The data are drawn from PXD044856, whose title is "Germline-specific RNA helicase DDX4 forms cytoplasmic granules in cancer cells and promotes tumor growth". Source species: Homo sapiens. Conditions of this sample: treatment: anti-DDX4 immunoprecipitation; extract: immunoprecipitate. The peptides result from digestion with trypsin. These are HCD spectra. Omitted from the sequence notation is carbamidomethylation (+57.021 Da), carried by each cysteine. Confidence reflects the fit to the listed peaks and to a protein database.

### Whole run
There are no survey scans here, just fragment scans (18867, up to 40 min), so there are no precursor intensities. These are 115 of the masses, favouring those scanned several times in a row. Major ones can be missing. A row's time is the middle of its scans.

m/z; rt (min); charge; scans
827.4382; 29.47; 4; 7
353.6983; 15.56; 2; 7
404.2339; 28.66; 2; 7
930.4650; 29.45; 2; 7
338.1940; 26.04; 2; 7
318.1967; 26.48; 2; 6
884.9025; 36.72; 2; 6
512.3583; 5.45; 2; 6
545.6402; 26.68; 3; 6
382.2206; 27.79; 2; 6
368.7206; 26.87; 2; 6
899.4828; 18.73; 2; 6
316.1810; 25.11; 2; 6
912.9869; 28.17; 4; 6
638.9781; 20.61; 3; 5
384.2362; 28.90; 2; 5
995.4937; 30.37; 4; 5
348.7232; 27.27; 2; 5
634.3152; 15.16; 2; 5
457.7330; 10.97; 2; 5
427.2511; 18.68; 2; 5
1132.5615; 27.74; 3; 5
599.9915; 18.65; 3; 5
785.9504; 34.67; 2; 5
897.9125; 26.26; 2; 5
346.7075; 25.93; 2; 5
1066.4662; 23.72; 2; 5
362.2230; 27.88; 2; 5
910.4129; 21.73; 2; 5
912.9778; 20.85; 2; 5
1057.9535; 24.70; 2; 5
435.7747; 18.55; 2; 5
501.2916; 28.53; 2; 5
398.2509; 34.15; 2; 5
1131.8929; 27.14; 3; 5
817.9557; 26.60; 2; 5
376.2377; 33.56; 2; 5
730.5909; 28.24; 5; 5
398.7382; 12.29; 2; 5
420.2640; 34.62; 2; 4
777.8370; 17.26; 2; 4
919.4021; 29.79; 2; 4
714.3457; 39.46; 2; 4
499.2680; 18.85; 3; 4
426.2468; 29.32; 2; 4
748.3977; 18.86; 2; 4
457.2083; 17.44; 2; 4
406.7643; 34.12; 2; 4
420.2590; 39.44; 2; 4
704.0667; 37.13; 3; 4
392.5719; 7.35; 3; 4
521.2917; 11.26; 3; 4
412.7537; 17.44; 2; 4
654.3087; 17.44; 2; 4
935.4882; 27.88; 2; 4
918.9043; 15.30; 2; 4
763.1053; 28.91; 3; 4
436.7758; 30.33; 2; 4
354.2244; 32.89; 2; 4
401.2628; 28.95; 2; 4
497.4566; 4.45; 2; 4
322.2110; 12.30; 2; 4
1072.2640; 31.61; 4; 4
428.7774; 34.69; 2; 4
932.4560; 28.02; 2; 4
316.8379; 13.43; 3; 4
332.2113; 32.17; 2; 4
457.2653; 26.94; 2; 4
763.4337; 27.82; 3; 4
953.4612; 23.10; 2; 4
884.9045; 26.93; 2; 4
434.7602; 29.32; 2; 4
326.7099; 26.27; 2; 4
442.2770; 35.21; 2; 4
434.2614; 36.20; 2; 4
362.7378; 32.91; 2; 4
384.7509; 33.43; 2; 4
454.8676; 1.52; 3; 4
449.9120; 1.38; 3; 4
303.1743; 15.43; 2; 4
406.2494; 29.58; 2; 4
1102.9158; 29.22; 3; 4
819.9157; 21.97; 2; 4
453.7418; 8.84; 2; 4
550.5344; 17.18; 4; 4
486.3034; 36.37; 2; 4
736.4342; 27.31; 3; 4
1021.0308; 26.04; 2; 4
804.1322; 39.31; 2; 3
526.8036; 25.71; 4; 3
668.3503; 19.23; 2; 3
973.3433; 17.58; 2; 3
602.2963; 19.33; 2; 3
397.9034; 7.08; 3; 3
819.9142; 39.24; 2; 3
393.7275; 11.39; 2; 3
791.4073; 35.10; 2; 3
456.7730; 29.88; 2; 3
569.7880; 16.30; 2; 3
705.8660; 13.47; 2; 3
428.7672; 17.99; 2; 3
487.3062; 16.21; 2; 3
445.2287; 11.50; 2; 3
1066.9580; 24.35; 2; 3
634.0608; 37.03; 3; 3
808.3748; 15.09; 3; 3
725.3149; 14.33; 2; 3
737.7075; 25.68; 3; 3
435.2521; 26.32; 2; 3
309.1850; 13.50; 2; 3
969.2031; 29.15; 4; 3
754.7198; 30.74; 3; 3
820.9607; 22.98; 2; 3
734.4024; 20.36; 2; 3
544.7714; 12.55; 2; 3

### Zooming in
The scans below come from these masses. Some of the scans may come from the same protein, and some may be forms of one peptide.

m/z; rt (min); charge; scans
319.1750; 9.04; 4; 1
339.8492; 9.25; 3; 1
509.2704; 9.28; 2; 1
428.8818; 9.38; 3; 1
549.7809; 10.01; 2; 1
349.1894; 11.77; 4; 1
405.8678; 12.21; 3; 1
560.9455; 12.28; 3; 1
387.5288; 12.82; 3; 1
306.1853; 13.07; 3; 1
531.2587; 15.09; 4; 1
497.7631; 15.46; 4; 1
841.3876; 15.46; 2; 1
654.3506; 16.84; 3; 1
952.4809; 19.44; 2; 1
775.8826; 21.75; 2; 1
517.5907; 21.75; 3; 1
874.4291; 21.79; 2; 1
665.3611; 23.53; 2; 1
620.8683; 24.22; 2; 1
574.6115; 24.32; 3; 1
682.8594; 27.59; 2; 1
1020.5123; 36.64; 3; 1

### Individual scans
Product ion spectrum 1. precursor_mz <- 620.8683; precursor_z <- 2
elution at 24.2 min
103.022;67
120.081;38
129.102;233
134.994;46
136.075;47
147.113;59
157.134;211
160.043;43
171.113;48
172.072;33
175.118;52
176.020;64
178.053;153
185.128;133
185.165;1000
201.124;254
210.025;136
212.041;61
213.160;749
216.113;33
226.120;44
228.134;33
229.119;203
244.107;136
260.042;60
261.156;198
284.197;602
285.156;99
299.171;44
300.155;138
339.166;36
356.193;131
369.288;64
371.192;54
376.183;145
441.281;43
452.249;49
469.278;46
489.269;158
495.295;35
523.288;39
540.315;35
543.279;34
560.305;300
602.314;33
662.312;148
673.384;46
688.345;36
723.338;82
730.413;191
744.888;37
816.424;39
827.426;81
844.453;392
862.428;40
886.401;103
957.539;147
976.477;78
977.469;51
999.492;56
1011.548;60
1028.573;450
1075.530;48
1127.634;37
Interpretation: IVAINGIALDNK (prob. 99%)
Peak identities: 185.165 -> a2; 213.160 -> b2; 284.197 -> b3; 1028.573 -> y10; 844.453 -> y8; 560.305 -> y5; 201.124 -> internal LD-CO; 129.102 -> y1-H2O; 157.134 -> internal AI-CO; 229.119 -> internal LD; 261.156 -> y2; 730.413 -> y7; 489.269 -> y4; 957.539 -> y9; 376.183 -> y3; 300.155 -> internal ALD; 185.128 -> internal AI; 356.193 -> internal AING; 285.156 -> internal ING; 827.426 -> y8-NH3; 1011.548 -> y10-NH3; 147.113 -> y1; 171.113 -> internal VA; 673.384 -> y6; 299.171 -> internal AIN; 1127.634 -> y11; 543.279 -> y5-NH3; 172.072 -> internal NG; 228.134 -> internal IN

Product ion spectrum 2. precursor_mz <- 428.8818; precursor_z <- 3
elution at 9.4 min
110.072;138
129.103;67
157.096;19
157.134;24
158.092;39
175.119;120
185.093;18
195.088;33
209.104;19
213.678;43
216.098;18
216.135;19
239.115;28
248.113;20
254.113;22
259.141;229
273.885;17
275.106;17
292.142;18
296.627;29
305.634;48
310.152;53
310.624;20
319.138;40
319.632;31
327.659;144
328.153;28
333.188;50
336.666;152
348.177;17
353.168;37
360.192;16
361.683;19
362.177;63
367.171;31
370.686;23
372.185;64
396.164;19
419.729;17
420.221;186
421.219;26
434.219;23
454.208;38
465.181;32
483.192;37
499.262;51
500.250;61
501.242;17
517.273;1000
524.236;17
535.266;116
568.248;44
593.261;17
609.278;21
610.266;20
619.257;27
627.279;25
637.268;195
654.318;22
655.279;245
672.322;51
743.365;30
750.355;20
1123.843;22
Interpretation: ATHGSNSLPSSAR (prob. 99%)
Peak identities: 517.273 -> y5; 655.279 -> b7; 259.141 -> y5(2+); 637.268 -> b7-H2O; 420.221 -> y4; 110.072 -> imm. H; 175.119 -> y1; 500.250 -> y5-NH3; 310.152 -> b3; 499.262 -> y5-H2O; 333.188 -> y3; 568.248 -> b6; 319.138 -> b7-H2O(2+); 158.092 -> y1-NH3; 454.208 -> b5; 195.088 -> internal HG; 367.171 -> b4; 319.632 -> b7-NH3(2+); 239.115 -> internal TH; 750.355 -> b8-H2O; 157.096 -> internal PS-CO; 396.164 -> internal HGSN; 185.093 -> internal PS; 292.142 -> b3-H2O

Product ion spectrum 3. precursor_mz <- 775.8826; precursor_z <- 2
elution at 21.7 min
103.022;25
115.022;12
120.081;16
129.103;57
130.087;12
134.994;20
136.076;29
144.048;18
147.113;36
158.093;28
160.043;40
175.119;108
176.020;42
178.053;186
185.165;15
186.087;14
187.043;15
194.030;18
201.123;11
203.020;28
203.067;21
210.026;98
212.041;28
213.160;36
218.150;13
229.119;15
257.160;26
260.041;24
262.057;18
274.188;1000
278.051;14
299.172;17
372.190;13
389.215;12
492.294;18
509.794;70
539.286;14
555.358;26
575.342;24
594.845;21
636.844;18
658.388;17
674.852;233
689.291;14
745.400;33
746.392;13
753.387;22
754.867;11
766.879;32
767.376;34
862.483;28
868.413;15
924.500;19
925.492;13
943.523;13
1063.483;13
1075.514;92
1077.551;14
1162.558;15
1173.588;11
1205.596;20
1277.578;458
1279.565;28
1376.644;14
Interpretation: SDASGDRGFGLVDVR (prob. 99%)
Peak identities: 274.188 -> y2; 1277.578 -> b13; 674.852 -> y13(2+); 175.119 -> y1; 509.794 -> y9(2+); 213.160 -> internal LV; 767.376 -> p-NH3(2+); 766.879 -> p-H2O(2+); 158.093 -> y1-NH3; 862.483 -> y8; 257.160 -> y2-NH3; 203.067 -> b2; 658.388 -> y6; 120.081 -> imm. F; 185.165 -> internal LV-CO; 1162.558 -> b12; 1376.644 -> b14; 689.291 -> b7; 1063.483 -> b11; 372.190 -> y3-NH3; 389.215 -> y3

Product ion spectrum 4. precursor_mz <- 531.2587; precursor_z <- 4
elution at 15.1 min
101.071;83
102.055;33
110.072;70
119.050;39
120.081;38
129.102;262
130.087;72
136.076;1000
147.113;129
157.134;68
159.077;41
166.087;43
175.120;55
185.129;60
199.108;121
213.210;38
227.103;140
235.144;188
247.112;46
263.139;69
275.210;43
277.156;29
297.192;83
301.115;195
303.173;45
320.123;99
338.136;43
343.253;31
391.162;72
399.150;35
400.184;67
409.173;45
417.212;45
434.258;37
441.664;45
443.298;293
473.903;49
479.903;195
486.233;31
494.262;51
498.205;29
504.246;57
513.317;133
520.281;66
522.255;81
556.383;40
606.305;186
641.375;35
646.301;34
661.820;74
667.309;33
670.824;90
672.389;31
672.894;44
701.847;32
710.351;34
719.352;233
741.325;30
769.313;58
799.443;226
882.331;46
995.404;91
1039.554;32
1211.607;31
Interpretation: IASSYYPEGDGDSSHLPAKK (prob. 99%)
Peak identities: 136.076 -> imm. Y; 443.298 -> y4; 129.102 -> y1-H2O; 719.352 -> y14(2+); 479.903 -> y14(3+); 606.305 -> y12(2+); 227.103 -> internal PE; 147.113 -> y1; 199.108 -> internal PE-CO; 320.123 -> internal SSY-H2O; 670.824 -> y13(2+); 297.192 -> internal PAK; 522.255 -> b5; 661.820 -> y13-H2O(2+); 130.087 -> y1-NH3; 110.072 -> imm. H; 157.134 -> a2; 520.281 -> y10(2+); 185.129 -> b2; 504.246 -> b5-H2O; 494.262 -> a5; 409.173 -> internal ASSY; 338.136 -> internal SSY; 275.210 -> y2; 159.077 -> internal AS; 556.383 -> y5; 434.258 -> y8(2+); 399.150 -> internal PEGD; 710.351 -> y14-H2O(2+); 102.055 -> imm. E; 667.309 -> b6-H2O; 1039.554 -> y10; 1211.607 -> y12

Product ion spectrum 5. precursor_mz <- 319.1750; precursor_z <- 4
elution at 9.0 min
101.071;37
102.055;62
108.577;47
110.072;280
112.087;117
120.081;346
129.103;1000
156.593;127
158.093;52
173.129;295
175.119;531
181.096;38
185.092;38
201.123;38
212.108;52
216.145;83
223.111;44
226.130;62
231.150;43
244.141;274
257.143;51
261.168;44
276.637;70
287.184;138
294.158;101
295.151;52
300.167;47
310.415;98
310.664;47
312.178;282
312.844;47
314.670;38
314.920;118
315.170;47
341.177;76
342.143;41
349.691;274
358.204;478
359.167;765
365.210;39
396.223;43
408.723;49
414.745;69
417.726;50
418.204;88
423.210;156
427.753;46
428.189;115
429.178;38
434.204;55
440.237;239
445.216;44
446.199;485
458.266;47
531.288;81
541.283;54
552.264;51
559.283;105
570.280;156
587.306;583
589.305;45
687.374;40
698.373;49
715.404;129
Interpretation: RSDSIKFQHR (prob. 99%)
Peak identities: 359.167 -> b3; 587.306 -> y4; 175.119 -> y1; 446.199 -> b4; 358.204 -> y5(2+); 120.081 -> imm. F; 173.129 -> internal SI-CO; 312.178 -> y2; 110.072 -> imm. H; 349.691 -> y5-NH3(2+); 244.141 -> b2; 440.237 -> y3; 423.210 -> y3-NH3; 570.280 -> y4-NH3; 715.404 -> y5; 156.593 -> y2(2+); 314.920 -> p-NH3(4+); 112.087 -> imm. R-NH3; 428.189 -> b4-H2O; 559.283 -> b5; 294.158 -> y4(2+); 418.204 -> a4; 216.145 -> a2; 531.288 -> a5; 414.745 -> y6(2+); 226.130 -> b2-H2O; 295.151 -> y2-NH3; 212.108 -> y3-NH3(2+); 158.093 -> y1-NH3; 417.726 -> b7(2+); 698.373 -> y5-NH3; 408.723 -> b7-H2O(2+); 458.266 -> y7(2+); 315.170 -> p-NH3(4+)+i; 342.143 -> b3-NH3; 687.374 -> b6; 314.670 -> p-H2O(4+); 429.178 -> b4-NH3; 201.123 -> internal SI; 101.071 -> imm. Q

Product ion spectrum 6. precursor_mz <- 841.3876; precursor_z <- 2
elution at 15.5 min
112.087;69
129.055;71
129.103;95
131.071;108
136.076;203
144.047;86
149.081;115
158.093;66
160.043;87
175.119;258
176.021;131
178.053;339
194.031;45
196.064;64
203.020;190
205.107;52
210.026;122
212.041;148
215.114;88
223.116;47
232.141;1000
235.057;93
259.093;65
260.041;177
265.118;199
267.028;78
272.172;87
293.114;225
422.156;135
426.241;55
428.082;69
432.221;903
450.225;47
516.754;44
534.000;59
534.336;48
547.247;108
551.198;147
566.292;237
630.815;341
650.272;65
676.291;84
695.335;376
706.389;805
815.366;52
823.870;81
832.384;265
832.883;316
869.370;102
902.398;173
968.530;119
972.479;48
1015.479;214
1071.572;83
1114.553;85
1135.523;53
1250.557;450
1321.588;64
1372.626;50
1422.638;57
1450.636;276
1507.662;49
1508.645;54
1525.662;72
Interpretation: YEEEVLSREDAEGR (prob. 99%)
Peak identities: 232.141 -> y2; 432.221 -> y4; 1250.557 -> b10; 695.335 -> y12(2+); 630.815 -> y11(2+); 832.883 -> p-NH3(2+); 1450.636 -> b12; 832.384 -> y7; 175.119 -> y1; 566.292 -> y10(2+); 293.114 -> b2; 1015.479 -> y9-NH3; 136.076 -> imm. Y; 265.118 -> a2; 902.398 -> y8-NH3; 551.198 -> b4; 422.156 -> b3; 547.247 -> y5; 215.114 -> y2-NH3; 1114.553 -> y10-NH3; 676.291 -> y6; 112.087 -> imm. R-NH3; 158.093 -> y1-NH3; 650.272 -> b5; 259.093 -> internal EE; 1321.588 -> b11; 1422.638 -> a12; 1135.523 -> b9; 815.366 -> y7-NH3; 1372.626 -> y12-NH3; 1507.662 -> b13; 516.754 -> y9(2+)

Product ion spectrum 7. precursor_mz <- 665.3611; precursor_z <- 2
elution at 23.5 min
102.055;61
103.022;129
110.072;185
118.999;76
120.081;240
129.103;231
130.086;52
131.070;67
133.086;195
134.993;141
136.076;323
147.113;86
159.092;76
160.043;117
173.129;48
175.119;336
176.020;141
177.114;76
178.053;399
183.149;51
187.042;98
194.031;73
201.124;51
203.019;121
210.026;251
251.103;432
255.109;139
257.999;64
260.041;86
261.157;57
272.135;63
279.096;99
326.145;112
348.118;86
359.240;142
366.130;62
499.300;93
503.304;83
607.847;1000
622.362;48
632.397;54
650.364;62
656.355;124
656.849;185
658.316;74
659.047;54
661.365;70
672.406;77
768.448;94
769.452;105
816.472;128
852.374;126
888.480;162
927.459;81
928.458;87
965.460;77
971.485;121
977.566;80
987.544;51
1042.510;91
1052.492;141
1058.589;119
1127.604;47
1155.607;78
Interpretation: DRAVSELAEALR (prob. 99%)
Peak identities: 607.847 -> y11(2+); 175.119 -> y1; 656.849 -> p-NH3(2+); 888.480 -> y8; 359.240 -> y3; 255.109 -> b2-NH3; 656.355 -> p-H2O(2+); 971.485 -> b9; 1058.589 -> y10; 326.145 -> b3-NH3; 1042.510 -> b10; 1155.607 -> b11; 672.406 -> y6; 658.316 -> b6; 272.135 -> b2; 102.055 -> imm. E; 987.544 -> y9; 1127.604 -> a11

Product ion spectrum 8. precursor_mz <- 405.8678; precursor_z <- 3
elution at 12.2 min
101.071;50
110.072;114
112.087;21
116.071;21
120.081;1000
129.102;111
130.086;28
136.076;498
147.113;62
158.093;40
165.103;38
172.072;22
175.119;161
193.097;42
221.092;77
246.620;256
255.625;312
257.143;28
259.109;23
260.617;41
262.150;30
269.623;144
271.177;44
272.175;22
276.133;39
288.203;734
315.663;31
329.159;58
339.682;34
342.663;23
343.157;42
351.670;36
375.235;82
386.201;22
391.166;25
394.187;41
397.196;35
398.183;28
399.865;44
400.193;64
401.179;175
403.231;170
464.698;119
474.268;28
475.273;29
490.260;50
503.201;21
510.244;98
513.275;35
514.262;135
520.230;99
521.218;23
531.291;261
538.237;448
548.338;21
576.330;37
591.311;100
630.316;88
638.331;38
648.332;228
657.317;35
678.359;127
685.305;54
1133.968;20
Interpretation: ERDHFQDLR (prob. 99%)
Peak identities: 120.081 -> imm. F; 288.203 -> y2; 538.237 -> b4; 531.291 -> y4; 401.179 -> b3; 403.231 -> y3; 175.119 -> y1; 269.623 -> b4(2+); 514.262 -> y4-NH3; 678.359 -> y5; 464.698 -> b7(2+); 110.072 -> imm. H; 520.230 -> b4-H2O; 510.244 -> a4; 400.193 -> p-NH3(3+); 685.305 -> b5; 101.071 -> imm. Q; 399.865 -> p-H2O(3+); 271.177 -> y2-NH3; 343.157 -> b5(2+); 260.617 -> b4-H2O(2+); 158.093 -> y1-NH3; 276.133 -> internal FQ; 513.275 -> y4-H2O; 339.682 -> y5(2+); 257.143 -> y4-H2O(2+); 398.183 -> b6-H2O(2+); 386.201 -> y3-NH3; 112.087 -> imm. R-NH3

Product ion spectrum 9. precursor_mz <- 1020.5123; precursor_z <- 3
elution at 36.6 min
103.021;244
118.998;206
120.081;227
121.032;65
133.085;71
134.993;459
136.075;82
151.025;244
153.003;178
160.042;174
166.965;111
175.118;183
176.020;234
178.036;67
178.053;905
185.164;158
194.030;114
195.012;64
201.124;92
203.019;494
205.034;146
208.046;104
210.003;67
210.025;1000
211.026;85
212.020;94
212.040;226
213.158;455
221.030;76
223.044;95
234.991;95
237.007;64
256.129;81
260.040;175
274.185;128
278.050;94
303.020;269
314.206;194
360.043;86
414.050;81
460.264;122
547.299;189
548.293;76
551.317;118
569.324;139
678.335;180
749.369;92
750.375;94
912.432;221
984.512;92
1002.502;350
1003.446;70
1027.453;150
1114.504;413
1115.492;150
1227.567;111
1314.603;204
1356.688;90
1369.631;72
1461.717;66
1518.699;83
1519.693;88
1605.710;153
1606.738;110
Interpretation: no confident match

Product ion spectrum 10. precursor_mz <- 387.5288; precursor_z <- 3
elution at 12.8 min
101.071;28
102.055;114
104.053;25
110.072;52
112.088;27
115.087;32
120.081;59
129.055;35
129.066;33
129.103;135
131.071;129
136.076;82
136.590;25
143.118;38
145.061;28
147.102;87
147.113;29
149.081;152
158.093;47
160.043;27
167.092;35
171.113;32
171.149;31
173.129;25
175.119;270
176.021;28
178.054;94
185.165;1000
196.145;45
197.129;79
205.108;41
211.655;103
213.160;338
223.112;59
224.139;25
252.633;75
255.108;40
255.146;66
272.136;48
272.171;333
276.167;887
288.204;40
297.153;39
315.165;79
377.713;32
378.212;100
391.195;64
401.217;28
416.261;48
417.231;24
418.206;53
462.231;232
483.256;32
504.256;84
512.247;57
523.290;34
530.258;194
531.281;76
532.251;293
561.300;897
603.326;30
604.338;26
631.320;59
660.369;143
Interpretation: DRPYVEEPR (prob. 99%)
Peak identities: 272.171 -> y2; 532.251 -> b4; 175.119 -> y1; 530.258 -> y4; 102.055 -> imm. E; 504.256 -> a4; 136.076 -> imm. Y; 315.165 -> y5(2+); 255.146 -> y2-NH3; 631.320 -> b5; 512.247 -> y4-H2O; 272.136 -> b2; 158.093 -> y1-NH3; 255.108 -> b2-NH3; 297.153 -> y7(3+); 603.326 -> a5; 401.217 -> y3; 112.088 -> imm. R-NH3; 136.590 -> y2(2+)

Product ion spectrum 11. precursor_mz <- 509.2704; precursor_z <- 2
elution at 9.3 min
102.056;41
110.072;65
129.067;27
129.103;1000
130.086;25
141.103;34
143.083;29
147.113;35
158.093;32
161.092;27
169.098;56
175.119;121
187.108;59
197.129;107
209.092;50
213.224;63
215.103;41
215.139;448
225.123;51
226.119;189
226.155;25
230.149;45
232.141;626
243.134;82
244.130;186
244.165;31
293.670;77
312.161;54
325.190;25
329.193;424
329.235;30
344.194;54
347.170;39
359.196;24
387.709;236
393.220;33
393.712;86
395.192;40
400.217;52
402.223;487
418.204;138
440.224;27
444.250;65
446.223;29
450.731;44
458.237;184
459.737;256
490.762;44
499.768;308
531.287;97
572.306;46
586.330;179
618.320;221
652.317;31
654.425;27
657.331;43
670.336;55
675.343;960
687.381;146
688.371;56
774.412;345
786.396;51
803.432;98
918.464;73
Interpretation: VDKGSIADGR (prob. 99%)
Peak identities: 675.343 -> y7; 232.141 -> y2; 402.223 -> y8(2+); 459.737 -> y9(2+); 618.320 -> y6; 244.130 -> b5(2+); 418.204 -> y4; 175.119 -> y1; 803.432 -> y8; 531.287 -> y5; 393.712 -> y8-NH3(2+); 918.464 -> y9; 187.108 -> a2; 400.217 -> b4; 786.396 -> b8; 450.731 -> y9-H2O(2+); 657.331 -> y7-H2O; 215.103 -> b2; 347.170 -> y3; 393.220 -> y8-H2O(2+); 158.093 -> y1-NH3; 325.190 -> b3-H2O

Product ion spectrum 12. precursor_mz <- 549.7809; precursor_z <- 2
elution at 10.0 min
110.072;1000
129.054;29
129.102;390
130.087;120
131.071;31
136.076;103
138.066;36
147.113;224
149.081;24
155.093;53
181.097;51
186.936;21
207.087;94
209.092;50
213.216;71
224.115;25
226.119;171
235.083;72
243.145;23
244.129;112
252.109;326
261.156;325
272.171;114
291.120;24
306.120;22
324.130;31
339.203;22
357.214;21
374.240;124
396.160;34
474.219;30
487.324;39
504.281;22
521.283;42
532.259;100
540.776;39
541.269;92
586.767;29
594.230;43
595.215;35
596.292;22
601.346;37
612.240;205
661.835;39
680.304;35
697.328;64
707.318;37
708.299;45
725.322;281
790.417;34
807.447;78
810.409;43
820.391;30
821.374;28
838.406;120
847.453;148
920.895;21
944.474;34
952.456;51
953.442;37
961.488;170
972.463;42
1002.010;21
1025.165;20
Interpretation: HNGSSEILNK (prob. 99%)
Peak identities: 110.072 -> imm. H; 129.102 -> y1-H2O; 252.109 -> b2; 261.156 -> y2; 725.322 -> b7; 147.113 -> y1; 612.240 -> b6; 961.488 -> y9; 847.453 -> y8; 374.240 -> y3; 130.087 -> y1-NH3; 838.406 -> b8; 244.129 -> y2-NH3; 541.269 -> p-NH3(2+); 235.083 -> b2-NH3; 697.328 -> a7; 952.456 -> b9; 708.299 -> b7-NH3; 810.409 -> a8; 594.230 -> b6-H2O; 487.324 -> y4; 540.776 -> p-H2O(2+); 707.318 -> b7-H2O; 595.215 -> b6-NH3; 396.160 -> b4; 944.474 -> y9-NH3; 820.391 -> b8-H2O; 821.374 -> b8-NH3; 224.115 -> a2; 291.120 -> b3-H2O; 243.145 -> y2-H2O; 357.214 -> y3-NH3

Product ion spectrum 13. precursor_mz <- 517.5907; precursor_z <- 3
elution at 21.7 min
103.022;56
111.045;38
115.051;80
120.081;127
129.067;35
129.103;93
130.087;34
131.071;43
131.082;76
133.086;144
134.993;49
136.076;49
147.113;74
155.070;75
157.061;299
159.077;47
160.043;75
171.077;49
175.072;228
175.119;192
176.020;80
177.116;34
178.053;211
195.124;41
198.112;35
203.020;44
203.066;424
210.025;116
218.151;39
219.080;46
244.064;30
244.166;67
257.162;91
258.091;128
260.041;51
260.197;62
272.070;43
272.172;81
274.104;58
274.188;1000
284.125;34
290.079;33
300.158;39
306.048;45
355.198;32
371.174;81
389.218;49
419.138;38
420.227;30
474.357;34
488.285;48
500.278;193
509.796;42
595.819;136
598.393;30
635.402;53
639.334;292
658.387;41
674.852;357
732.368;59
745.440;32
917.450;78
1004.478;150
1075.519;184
Same neutral mass as scan 3, at another charge and at about the same time. Recurring here: scan 3's b2, y1, y2, y3, y6, y9(2+) and y13(2+).
Interpretation: SDASGDRGFGLVDVR (prob. 99%)
Peak identities: 274.188 -> y2; 203.066 -> b2; 674.852 -> y13(2+); 639.334 -> y12(2+); 175.072 -> a2; 175.119 -> y1; 595.819 -> y11(2+); 120.081 -> imm. F; 257.162 -> y2-NH3; 131.082 -> internal AS-CO; 732.368 -> y14(2+); 274.104 -> b3; 389.218 -> y3; 488.285 -> y4; 159.077 -> internal AS; 509.796 -> y9(2+); 658.387 -> y6

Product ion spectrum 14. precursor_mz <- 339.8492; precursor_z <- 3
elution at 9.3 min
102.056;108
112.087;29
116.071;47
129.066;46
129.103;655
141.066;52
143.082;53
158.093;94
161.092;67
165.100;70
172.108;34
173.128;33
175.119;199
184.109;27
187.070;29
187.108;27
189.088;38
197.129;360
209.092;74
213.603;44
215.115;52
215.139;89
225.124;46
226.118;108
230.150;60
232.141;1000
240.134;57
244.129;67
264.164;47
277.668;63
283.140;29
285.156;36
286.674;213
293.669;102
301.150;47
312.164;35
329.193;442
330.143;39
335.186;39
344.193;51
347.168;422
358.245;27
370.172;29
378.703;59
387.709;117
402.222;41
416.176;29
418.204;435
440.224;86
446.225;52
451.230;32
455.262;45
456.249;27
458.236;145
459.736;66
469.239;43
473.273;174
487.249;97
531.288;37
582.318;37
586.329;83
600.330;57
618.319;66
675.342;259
The same neutral mass as scan 11, at another charge and at about the same time. Shared peaks include that scan's y2, y3, y4, y5, y6, y7, y8(2+) and y9(2+).
Interpretation: VDKGSIADGR (prob. 99%)
Peak identities: 232.141 -> y2; 418.204 -> y4; 347.168 -> y3; 675.342 -> y7; 175.119 -> y1; 487.249 -> b5; 158.093 -> y1-NH3; 244.129 -> b5(2+); 459.736 -> y9(2+); 618.319 -> y6; 600.330 -> b6; 215.115 -> y2-NH3; 301.150 -> y6-NH3(2+); 469.239 -> b5-H2O; 402.222 -> y8(2+); 330.143 -> y3-NH3; 531.288 -> y5; 112.087 -> imm. R-NH3; 187.070 -> internal AD; 187.108 -> a2

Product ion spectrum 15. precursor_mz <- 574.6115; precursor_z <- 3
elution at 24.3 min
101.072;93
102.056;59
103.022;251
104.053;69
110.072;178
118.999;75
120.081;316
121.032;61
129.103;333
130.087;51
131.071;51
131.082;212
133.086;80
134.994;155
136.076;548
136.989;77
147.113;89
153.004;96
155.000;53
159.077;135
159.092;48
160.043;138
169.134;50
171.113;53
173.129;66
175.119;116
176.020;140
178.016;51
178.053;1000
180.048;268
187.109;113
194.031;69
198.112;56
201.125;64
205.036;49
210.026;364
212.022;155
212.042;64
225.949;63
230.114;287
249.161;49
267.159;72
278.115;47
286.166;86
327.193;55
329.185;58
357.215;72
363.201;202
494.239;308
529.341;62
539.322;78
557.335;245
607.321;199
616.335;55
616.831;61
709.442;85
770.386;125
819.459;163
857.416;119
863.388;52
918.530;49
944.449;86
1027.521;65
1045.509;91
Interpretation: SAYGGLQTSSYLMSTR (prob. 99%)
Peak identities: 136.076 -> imm. Y; 494.239 -> y4; 131.082 -> a2; 363.201 -> y3; 607.321 -> y5; 159.077 -> b2; 770.386 -> y6; 857.416 -> y7; 175.119 -> y1; 101.072 -> imm. Q; 1045.509 -> y9; 944.449 -> y8; 104.053 -> imm. M; 278.115 -> internal YGG

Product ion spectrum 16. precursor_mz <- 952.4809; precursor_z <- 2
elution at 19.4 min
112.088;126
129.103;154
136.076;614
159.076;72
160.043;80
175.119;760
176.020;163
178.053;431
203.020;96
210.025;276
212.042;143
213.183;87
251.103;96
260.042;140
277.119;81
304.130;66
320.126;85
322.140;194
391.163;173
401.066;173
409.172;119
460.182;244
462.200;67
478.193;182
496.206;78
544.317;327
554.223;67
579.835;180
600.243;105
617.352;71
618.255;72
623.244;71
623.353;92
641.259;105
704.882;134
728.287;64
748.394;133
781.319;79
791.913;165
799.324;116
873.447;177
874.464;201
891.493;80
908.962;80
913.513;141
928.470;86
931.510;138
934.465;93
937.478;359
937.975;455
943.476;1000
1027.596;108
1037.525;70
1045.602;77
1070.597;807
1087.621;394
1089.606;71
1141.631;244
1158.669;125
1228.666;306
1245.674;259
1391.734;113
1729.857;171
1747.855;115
Interpretation: SAYSSYSAPVSSSLSVRR (prob. 99%)
Peak identities: 943.476 -> p-H2O(2+); 1070.597 -> y10-NH3; 175.119 -> y1; 136.076 -> imm. Y; 1087.621 -> y10; 544.317 -> y10(2+); 1228.666 -> y12-NH3; 1141.631 -> y11-NH3; 874.464 -> y8-NH3; 322.140 -> b3; 478.193 -> b5-H2O; 579.835 -> y11(2+); 873.447 -> y16(2+); 391.163 -> b4-H2O; 1729.857 -> b17; 791.913 -> y15(2+); 704.882 -> y13(2+); 748.394 -> y14(2+); 112.088 -> imm. R-NH3; 1158.669 -> y11; 409.172 -> b4; 799.324 -> b8-H2O; 1391.734 -> y13-NH3; 641.259 -> b6-H2O; 251.103 -> internal YS; 623.353 -> y12(2+); 908.962 -> y17(2+); 891.493 -> y8; 496.206 -> b5; 159.076 -> b2; 304.130 -> b3-H2O; 728.287 -> b7-H2O

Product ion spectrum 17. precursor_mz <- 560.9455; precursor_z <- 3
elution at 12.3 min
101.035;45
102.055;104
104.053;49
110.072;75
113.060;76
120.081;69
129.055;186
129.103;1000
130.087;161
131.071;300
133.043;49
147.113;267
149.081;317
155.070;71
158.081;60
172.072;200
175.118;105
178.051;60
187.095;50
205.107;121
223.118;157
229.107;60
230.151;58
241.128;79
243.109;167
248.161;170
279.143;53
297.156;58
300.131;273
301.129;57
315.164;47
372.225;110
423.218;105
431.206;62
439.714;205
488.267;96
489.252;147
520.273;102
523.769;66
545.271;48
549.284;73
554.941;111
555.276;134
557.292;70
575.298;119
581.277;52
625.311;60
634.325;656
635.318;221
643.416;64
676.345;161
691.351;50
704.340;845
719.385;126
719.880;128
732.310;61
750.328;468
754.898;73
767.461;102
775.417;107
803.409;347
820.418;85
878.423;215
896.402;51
Interpretation: RLSMSEVKDDNSATK (prob. 99%)
Peak identities: 129.103 -> y1-H2O; 704.340 -> b6; 750.328 -> y7; 803.409 -> b7; 147.113 -> y1; 878.423 -> y8; 439.714 -> y8(2+); 248.161 -> y2; 130.087 -> y1-NH3; 676.345 -> a6; 489.252 -> y9(2+); 555.276 -> p-NH3(3+); 575.298 -> b5; 554.941 -> p-H2O(3+); 775.417 -> a7; 102.055 -> imm. E; 520.273 -> y5; 488.267 -> b4; 557.292 -> b5-H2O; 523.769 -> b9(2+); 431.206 -> y8-NH3(2+); 230.151 -> y2-H2O; 104.053 -> imm. M

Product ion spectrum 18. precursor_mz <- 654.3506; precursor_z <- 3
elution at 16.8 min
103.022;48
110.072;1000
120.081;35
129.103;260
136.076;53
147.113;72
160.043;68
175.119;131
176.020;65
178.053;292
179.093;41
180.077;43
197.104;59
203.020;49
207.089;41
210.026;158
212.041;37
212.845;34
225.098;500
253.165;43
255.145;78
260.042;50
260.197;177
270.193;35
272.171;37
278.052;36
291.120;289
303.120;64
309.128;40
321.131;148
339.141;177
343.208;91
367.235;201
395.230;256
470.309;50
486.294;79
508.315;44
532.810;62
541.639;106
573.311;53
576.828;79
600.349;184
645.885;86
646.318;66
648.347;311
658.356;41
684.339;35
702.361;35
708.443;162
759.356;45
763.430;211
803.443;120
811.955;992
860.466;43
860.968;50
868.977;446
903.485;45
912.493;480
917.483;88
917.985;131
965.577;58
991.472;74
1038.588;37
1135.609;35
Interpretation: HSNPPLYPSRPSVGTVPR (prob. 90%)
Peak identities: 110.072 -> imm. H; 811.955 -> y15(2+); 225.098 -> b2; 912.493 -> y17(2+); 868.977 -> y16(2+); 648.347 -> p-H2O(3+); 763.430 -> y14(2+); 339.141 -> b3; 321.131 -> b3-H2O; 175.119 -> y1; 803.443 -> y15-NH3(2+); 541.639 -> y15(3+); 576.828 -> y11(2+); 255.145 -> y2-NH3; 197.104 -> a2; 136.076 -> imm. Y; 860.968 -> y16-NH3(2+)+i; 903.485 -> y17-H2O(2+); 860.466 -> y16-NH3(2+); 658.356 -> y12(2+); 207.089 -> b2-H2O; 272.171 -> y2

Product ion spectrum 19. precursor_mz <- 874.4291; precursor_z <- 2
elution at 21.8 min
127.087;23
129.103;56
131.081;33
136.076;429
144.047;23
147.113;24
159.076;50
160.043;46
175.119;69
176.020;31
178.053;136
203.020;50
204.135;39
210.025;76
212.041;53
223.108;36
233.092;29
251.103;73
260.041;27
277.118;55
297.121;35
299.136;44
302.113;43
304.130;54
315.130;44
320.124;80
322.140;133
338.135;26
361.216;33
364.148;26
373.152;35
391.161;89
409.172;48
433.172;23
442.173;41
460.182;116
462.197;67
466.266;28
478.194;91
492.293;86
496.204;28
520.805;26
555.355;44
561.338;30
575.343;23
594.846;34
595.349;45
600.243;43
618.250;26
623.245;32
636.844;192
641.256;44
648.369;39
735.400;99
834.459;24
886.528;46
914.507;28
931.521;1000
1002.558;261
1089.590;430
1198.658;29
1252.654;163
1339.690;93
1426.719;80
Relative to scan 16, the neutral mass is about 156.10 Da lighter. Shared peaks include that scan's b2, b3, b4, b5 and y1. Shifted by that mass, divided by the ion's charge: that scan's y8 to 735.400 (y7 here), y10 to 931.521 (y9 here), y10(2+) to 466.266 (y9(2+) here), y11 to 1002.558 (y10 here).
Interpretation: SAYSSYSAPVSSSLSVR (prob. 99%)
Peak identities: 931.521 -> y9; 1089.590 -> y11; 136.076 -> imm. Y; 1002.558 -> y10; 1252.654 -> y12; 322.140 -> b3; 735.400 -> y7; 1339.690 -> y13; 478.194 -> b5-H2O; 391.161 -> b4-H2O; 1426.719 -> y14; 320.124 -> internal YSS-H2O; 251.103 -> internal YS; 175.119 -> y1; 304.130 -> b3-H2O; 159.076 -> b2; 409.172 -> b4; 641.256 -> b6-H2O; 648.369 -> y6; 223.108 -> internal YS-CO; 131.081 -> a2; 361.216 -> y3; 561.338 -> y5; 233.092 -> internal YS-H2O; 466.266 -> y9(2+); 496.204 -> b5; 338.135 -> internal YSS

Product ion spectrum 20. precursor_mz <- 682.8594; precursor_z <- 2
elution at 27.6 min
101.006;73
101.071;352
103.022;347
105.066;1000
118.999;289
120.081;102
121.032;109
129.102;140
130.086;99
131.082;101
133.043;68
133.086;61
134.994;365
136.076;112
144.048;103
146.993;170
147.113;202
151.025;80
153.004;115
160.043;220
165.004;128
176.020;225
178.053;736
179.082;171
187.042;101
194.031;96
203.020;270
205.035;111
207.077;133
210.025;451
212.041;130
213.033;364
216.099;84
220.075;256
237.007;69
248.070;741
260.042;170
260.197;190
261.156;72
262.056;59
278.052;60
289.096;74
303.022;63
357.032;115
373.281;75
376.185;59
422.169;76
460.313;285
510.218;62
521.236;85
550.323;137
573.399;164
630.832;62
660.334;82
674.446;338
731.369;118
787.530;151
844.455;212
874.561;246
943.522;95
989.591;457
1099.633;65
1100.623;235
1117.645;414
Interpretation: SCQDSLTLSLLK (prob. 99%)
Peak identities: 248.070 -> b2; 989.591 -> y9; 1117.645 -> y10; 101.071 -> imm. Q; 674.446 -> y6; 460.313 -> y4; 220.075 -> a2; 874.561 -> y8; 1100.623 -> y10-NH3; 147.113 -> y1; 260.197 -> y2; 573.399 -> y5; 787.530 -> y7; 129.102 -> y1-H2O; 550.323 -> y10-H2O(2+); 130.086 -> y1-NH3; 373.281 -> y3; 133.043 -> imm. C(cam); 1099.633 -> y10-H2O; 630.832 -> y11-NH3(2+)

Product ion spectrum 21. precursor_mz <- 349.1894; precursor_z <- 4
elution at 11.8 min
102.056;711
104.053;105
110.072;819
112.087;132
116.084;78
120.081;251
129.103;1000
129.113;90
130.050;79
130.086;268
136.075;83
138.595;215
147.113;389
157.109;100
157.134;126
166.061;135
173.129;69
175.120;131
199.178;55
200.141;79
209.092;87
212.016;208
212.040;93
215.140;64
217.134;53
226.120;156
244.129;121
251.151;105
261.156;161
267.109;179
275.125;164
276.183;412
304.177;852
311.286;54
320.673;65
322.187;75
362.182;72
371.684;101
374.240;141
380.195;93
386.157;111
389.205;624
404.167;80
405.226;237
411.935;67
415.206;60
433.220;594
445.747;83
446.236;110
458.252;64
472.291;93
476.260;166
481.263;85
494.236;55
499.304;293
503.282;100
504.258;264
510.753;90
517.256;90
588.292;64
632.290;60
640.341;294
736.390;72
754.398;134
Interpretation: RFEAIHHELNK (prob. 99%)
Peak identities: 129.103 -> y1-H2O; 304.177 -> b2; 110.072 -> imm. H; 102.056 -> imm. E; 389.205 -> y6(2+); 433.220 -> b3; 276.183 -> a2; 147.113 -> y1; 640.341 -> y5; 130.086 -> y1-NH3; 504.258 -> b4; 120.081 -> imm. F; 405.226 -> a3; 267.109 -> internal HE; 476.260 -> a4; 275.125 -> internal HH; 261.156 -> y2; 374.240 -> y3; 754.398 -> b6; 112.087 -> imm. R-NH3; 244.129 -> y2-NH3; 386.157 -> internal HHE-H2O; 446.236 -> b7(2+); 251.151 -> internal IH; 503.282 -> y4; 380.195 -> y6-H2O(2+); 129.113 -> a1; 510.753 -> b8(2+); 517.256 -> internal IHHE; 481.263 -> y8(2+); 445.747 -> y7(2+); 404.167 -> internal HHE; 322.187 -> internal AIH; 736.390 -> b6-H2O; 320.673 -> y5(2+); 415.206 -> b3-H2O; 494.236 -> internal HELN

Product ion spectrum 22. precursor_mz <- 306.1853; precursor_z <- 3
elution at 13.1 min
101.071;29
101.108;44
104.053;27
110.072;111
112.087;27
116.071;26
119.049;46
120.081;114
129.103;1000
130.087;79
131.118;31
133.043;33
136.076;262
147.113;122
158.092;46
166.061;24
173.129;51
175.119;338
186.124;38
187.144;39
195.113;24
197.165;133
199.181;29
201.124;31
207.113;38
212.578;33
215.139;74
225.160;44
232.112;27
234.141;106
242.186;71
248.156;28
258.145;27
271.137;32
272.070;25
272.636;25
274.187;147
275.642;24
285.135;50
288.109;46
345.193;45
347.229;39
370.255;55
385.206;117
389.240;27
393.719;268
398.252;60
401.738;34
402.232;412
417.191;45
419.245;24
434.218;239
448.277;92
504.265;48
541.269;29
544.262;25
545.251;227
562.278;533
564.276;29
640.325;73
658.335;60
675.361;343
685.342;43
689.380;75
Interpretation: LKIQCVR (prob. 99%)
Peak identities: 562.278 -> y4; 402.232 -> y6(2+); 675.361 -> y5; 175.119 -> y1; 393.719 -> y6-NH3(2+); 434.218 -> y3; 545.251 -> y4-NH3; 274.187 -> y2; 242.186 -> b2; 658.335 -> y5-NH3; 158.092 -> y1-NH3; 417.191 -> y3-NH3; 225.160 -> b2-NH3; 101.108 -> imm. K; 133.043 -> imm. C(cam); 101.071 -> imm. Q; 112.087 -> imm. R-NH3

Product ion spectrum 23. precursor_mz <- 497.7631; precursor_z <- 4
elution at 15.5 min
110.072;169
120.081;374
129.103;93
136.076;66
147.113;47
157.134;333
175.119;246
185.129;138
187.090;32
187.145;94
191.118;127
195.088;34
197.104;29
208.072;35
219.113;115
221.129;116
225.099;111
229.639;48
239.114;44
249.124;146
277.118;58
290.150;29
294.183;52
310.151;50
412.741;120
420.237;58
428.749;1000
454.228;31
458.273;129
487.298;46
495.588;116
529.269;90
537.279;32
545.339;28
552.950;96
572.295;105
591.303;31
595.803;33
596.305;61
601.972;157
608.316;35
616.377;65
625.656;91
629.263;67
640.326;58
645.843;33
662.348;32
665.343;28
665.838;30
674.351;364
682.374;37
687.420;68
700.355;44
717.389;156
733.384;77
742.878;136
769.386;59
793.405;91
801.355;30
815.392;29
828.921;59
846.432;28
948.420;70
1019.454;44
Interpretation: LAFATHGTAFDKRPYHR (prob. 99%)
Peak identities: 428.749 -> y6(2+); 120.081 -> imm. F; 674.351 -> y11(2+); 157.134 -> a2; 175.119 -> y1; 110.072 -> imm. H; 601.972 -> y15(3+); 185.129 -> b2; 742.878 -> y12(2+); 191.118 -> internal AF-CO; 495.588 -> y12(3+); 219.113 -> internal AF; 572.295 -> y4; 552.950 -> y14(3+); 625.656 -> y16(3+); 793.405 -> y13(2+); 529.269 -> y13(3+); 136.076 -> imm. Y; 828.921 -> y14(2+); 420.237 -> y6-NH3(2+); 310.151 -> internal ATH; 700.355 -> b13-NH3(2+); 239.114 -> internal TH; 195.088 -> internal HG; 645.843 -> y10(2+); 665.838 -> y11-NH3(2+); 290.150 -> internal AFA; 665.343 -> y11-H2O(2+)

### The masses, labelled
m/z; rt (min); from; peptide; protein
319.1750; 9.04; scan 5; RSDSIKFQHR; DLG5
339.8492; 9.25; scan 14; VDKGSIADGR; DLG5
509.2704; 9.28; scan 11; VDKGSIADGR; DLG5
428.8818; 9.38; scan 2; ATHGSNSLPSSAR; DLG5
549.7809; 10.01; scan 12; HNGSSEILNK; DLG5
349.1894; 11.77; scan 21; RFEAIHHELNK; DLG5
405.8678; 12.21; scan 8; ERDHFQDLR; DLG5
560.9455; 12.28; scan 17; RLSMSEVKDDNSATK; DLG5
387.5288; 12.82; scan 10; DRPYVEEPR; DLG5
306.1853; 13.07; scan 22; LKIQCVR; DLG5
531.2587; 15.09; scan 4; IASSYYPEGDGDSSHLPAKK; DLG5
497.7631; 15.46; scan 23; LAFATHGTAFDKRPYHR; DLG5
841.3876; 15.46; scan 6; YEEEVLSREDAEGR; NEFL
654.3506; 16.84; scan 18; HSNPPLYPSRPSVGTVPR; DLG5
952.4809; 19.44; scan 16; SAYSSYSAPVSSSLSVRR; NEFL
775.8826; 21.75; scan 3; SDASGDRGFGLVDVR; DLG5
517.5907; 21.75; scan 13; SDASGDRGFGLVDVR; DLG5
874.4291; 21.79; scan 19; SAYSSYSAPVSSSLSVR; NEFL
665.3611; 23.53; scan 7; DRAVSELAEALR; DLG5
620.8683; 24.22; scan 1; IVAINGIALDNK; DLG5
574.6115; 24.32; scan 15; SAYGGLQTSSYLMSTR; NEFL
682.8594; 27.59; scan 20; SCQDSLTLSLLK; DLG5
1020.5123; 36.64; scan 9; unlabelled; -

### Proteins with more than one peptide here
- Scans 1, 2, 3, 4, 5, 7, 8, 10, 11, 12, 13, 14, 17, 18, 20, 21, 22 and 23: 16 peptides of Disks large homolog 5 (DLG5, Q8TDM6). These scans cover residues 64-72, 167-183, 191-197, 292-301, 375-385, 552-563, 659-668, 761-772, 783-794, 897-911, 1018-1027, 1073-1092, 1163-1180, 1248-1260, 1341-1349 and 1664-1678 of its 1919 residues.
- Scans 6, 15, 16 and 19: 4 peptides of Neurofilament light polypeptide (NEFL, P07196). These scans cover residues 38-55, 178-191 and 422-437 of its 543 residues.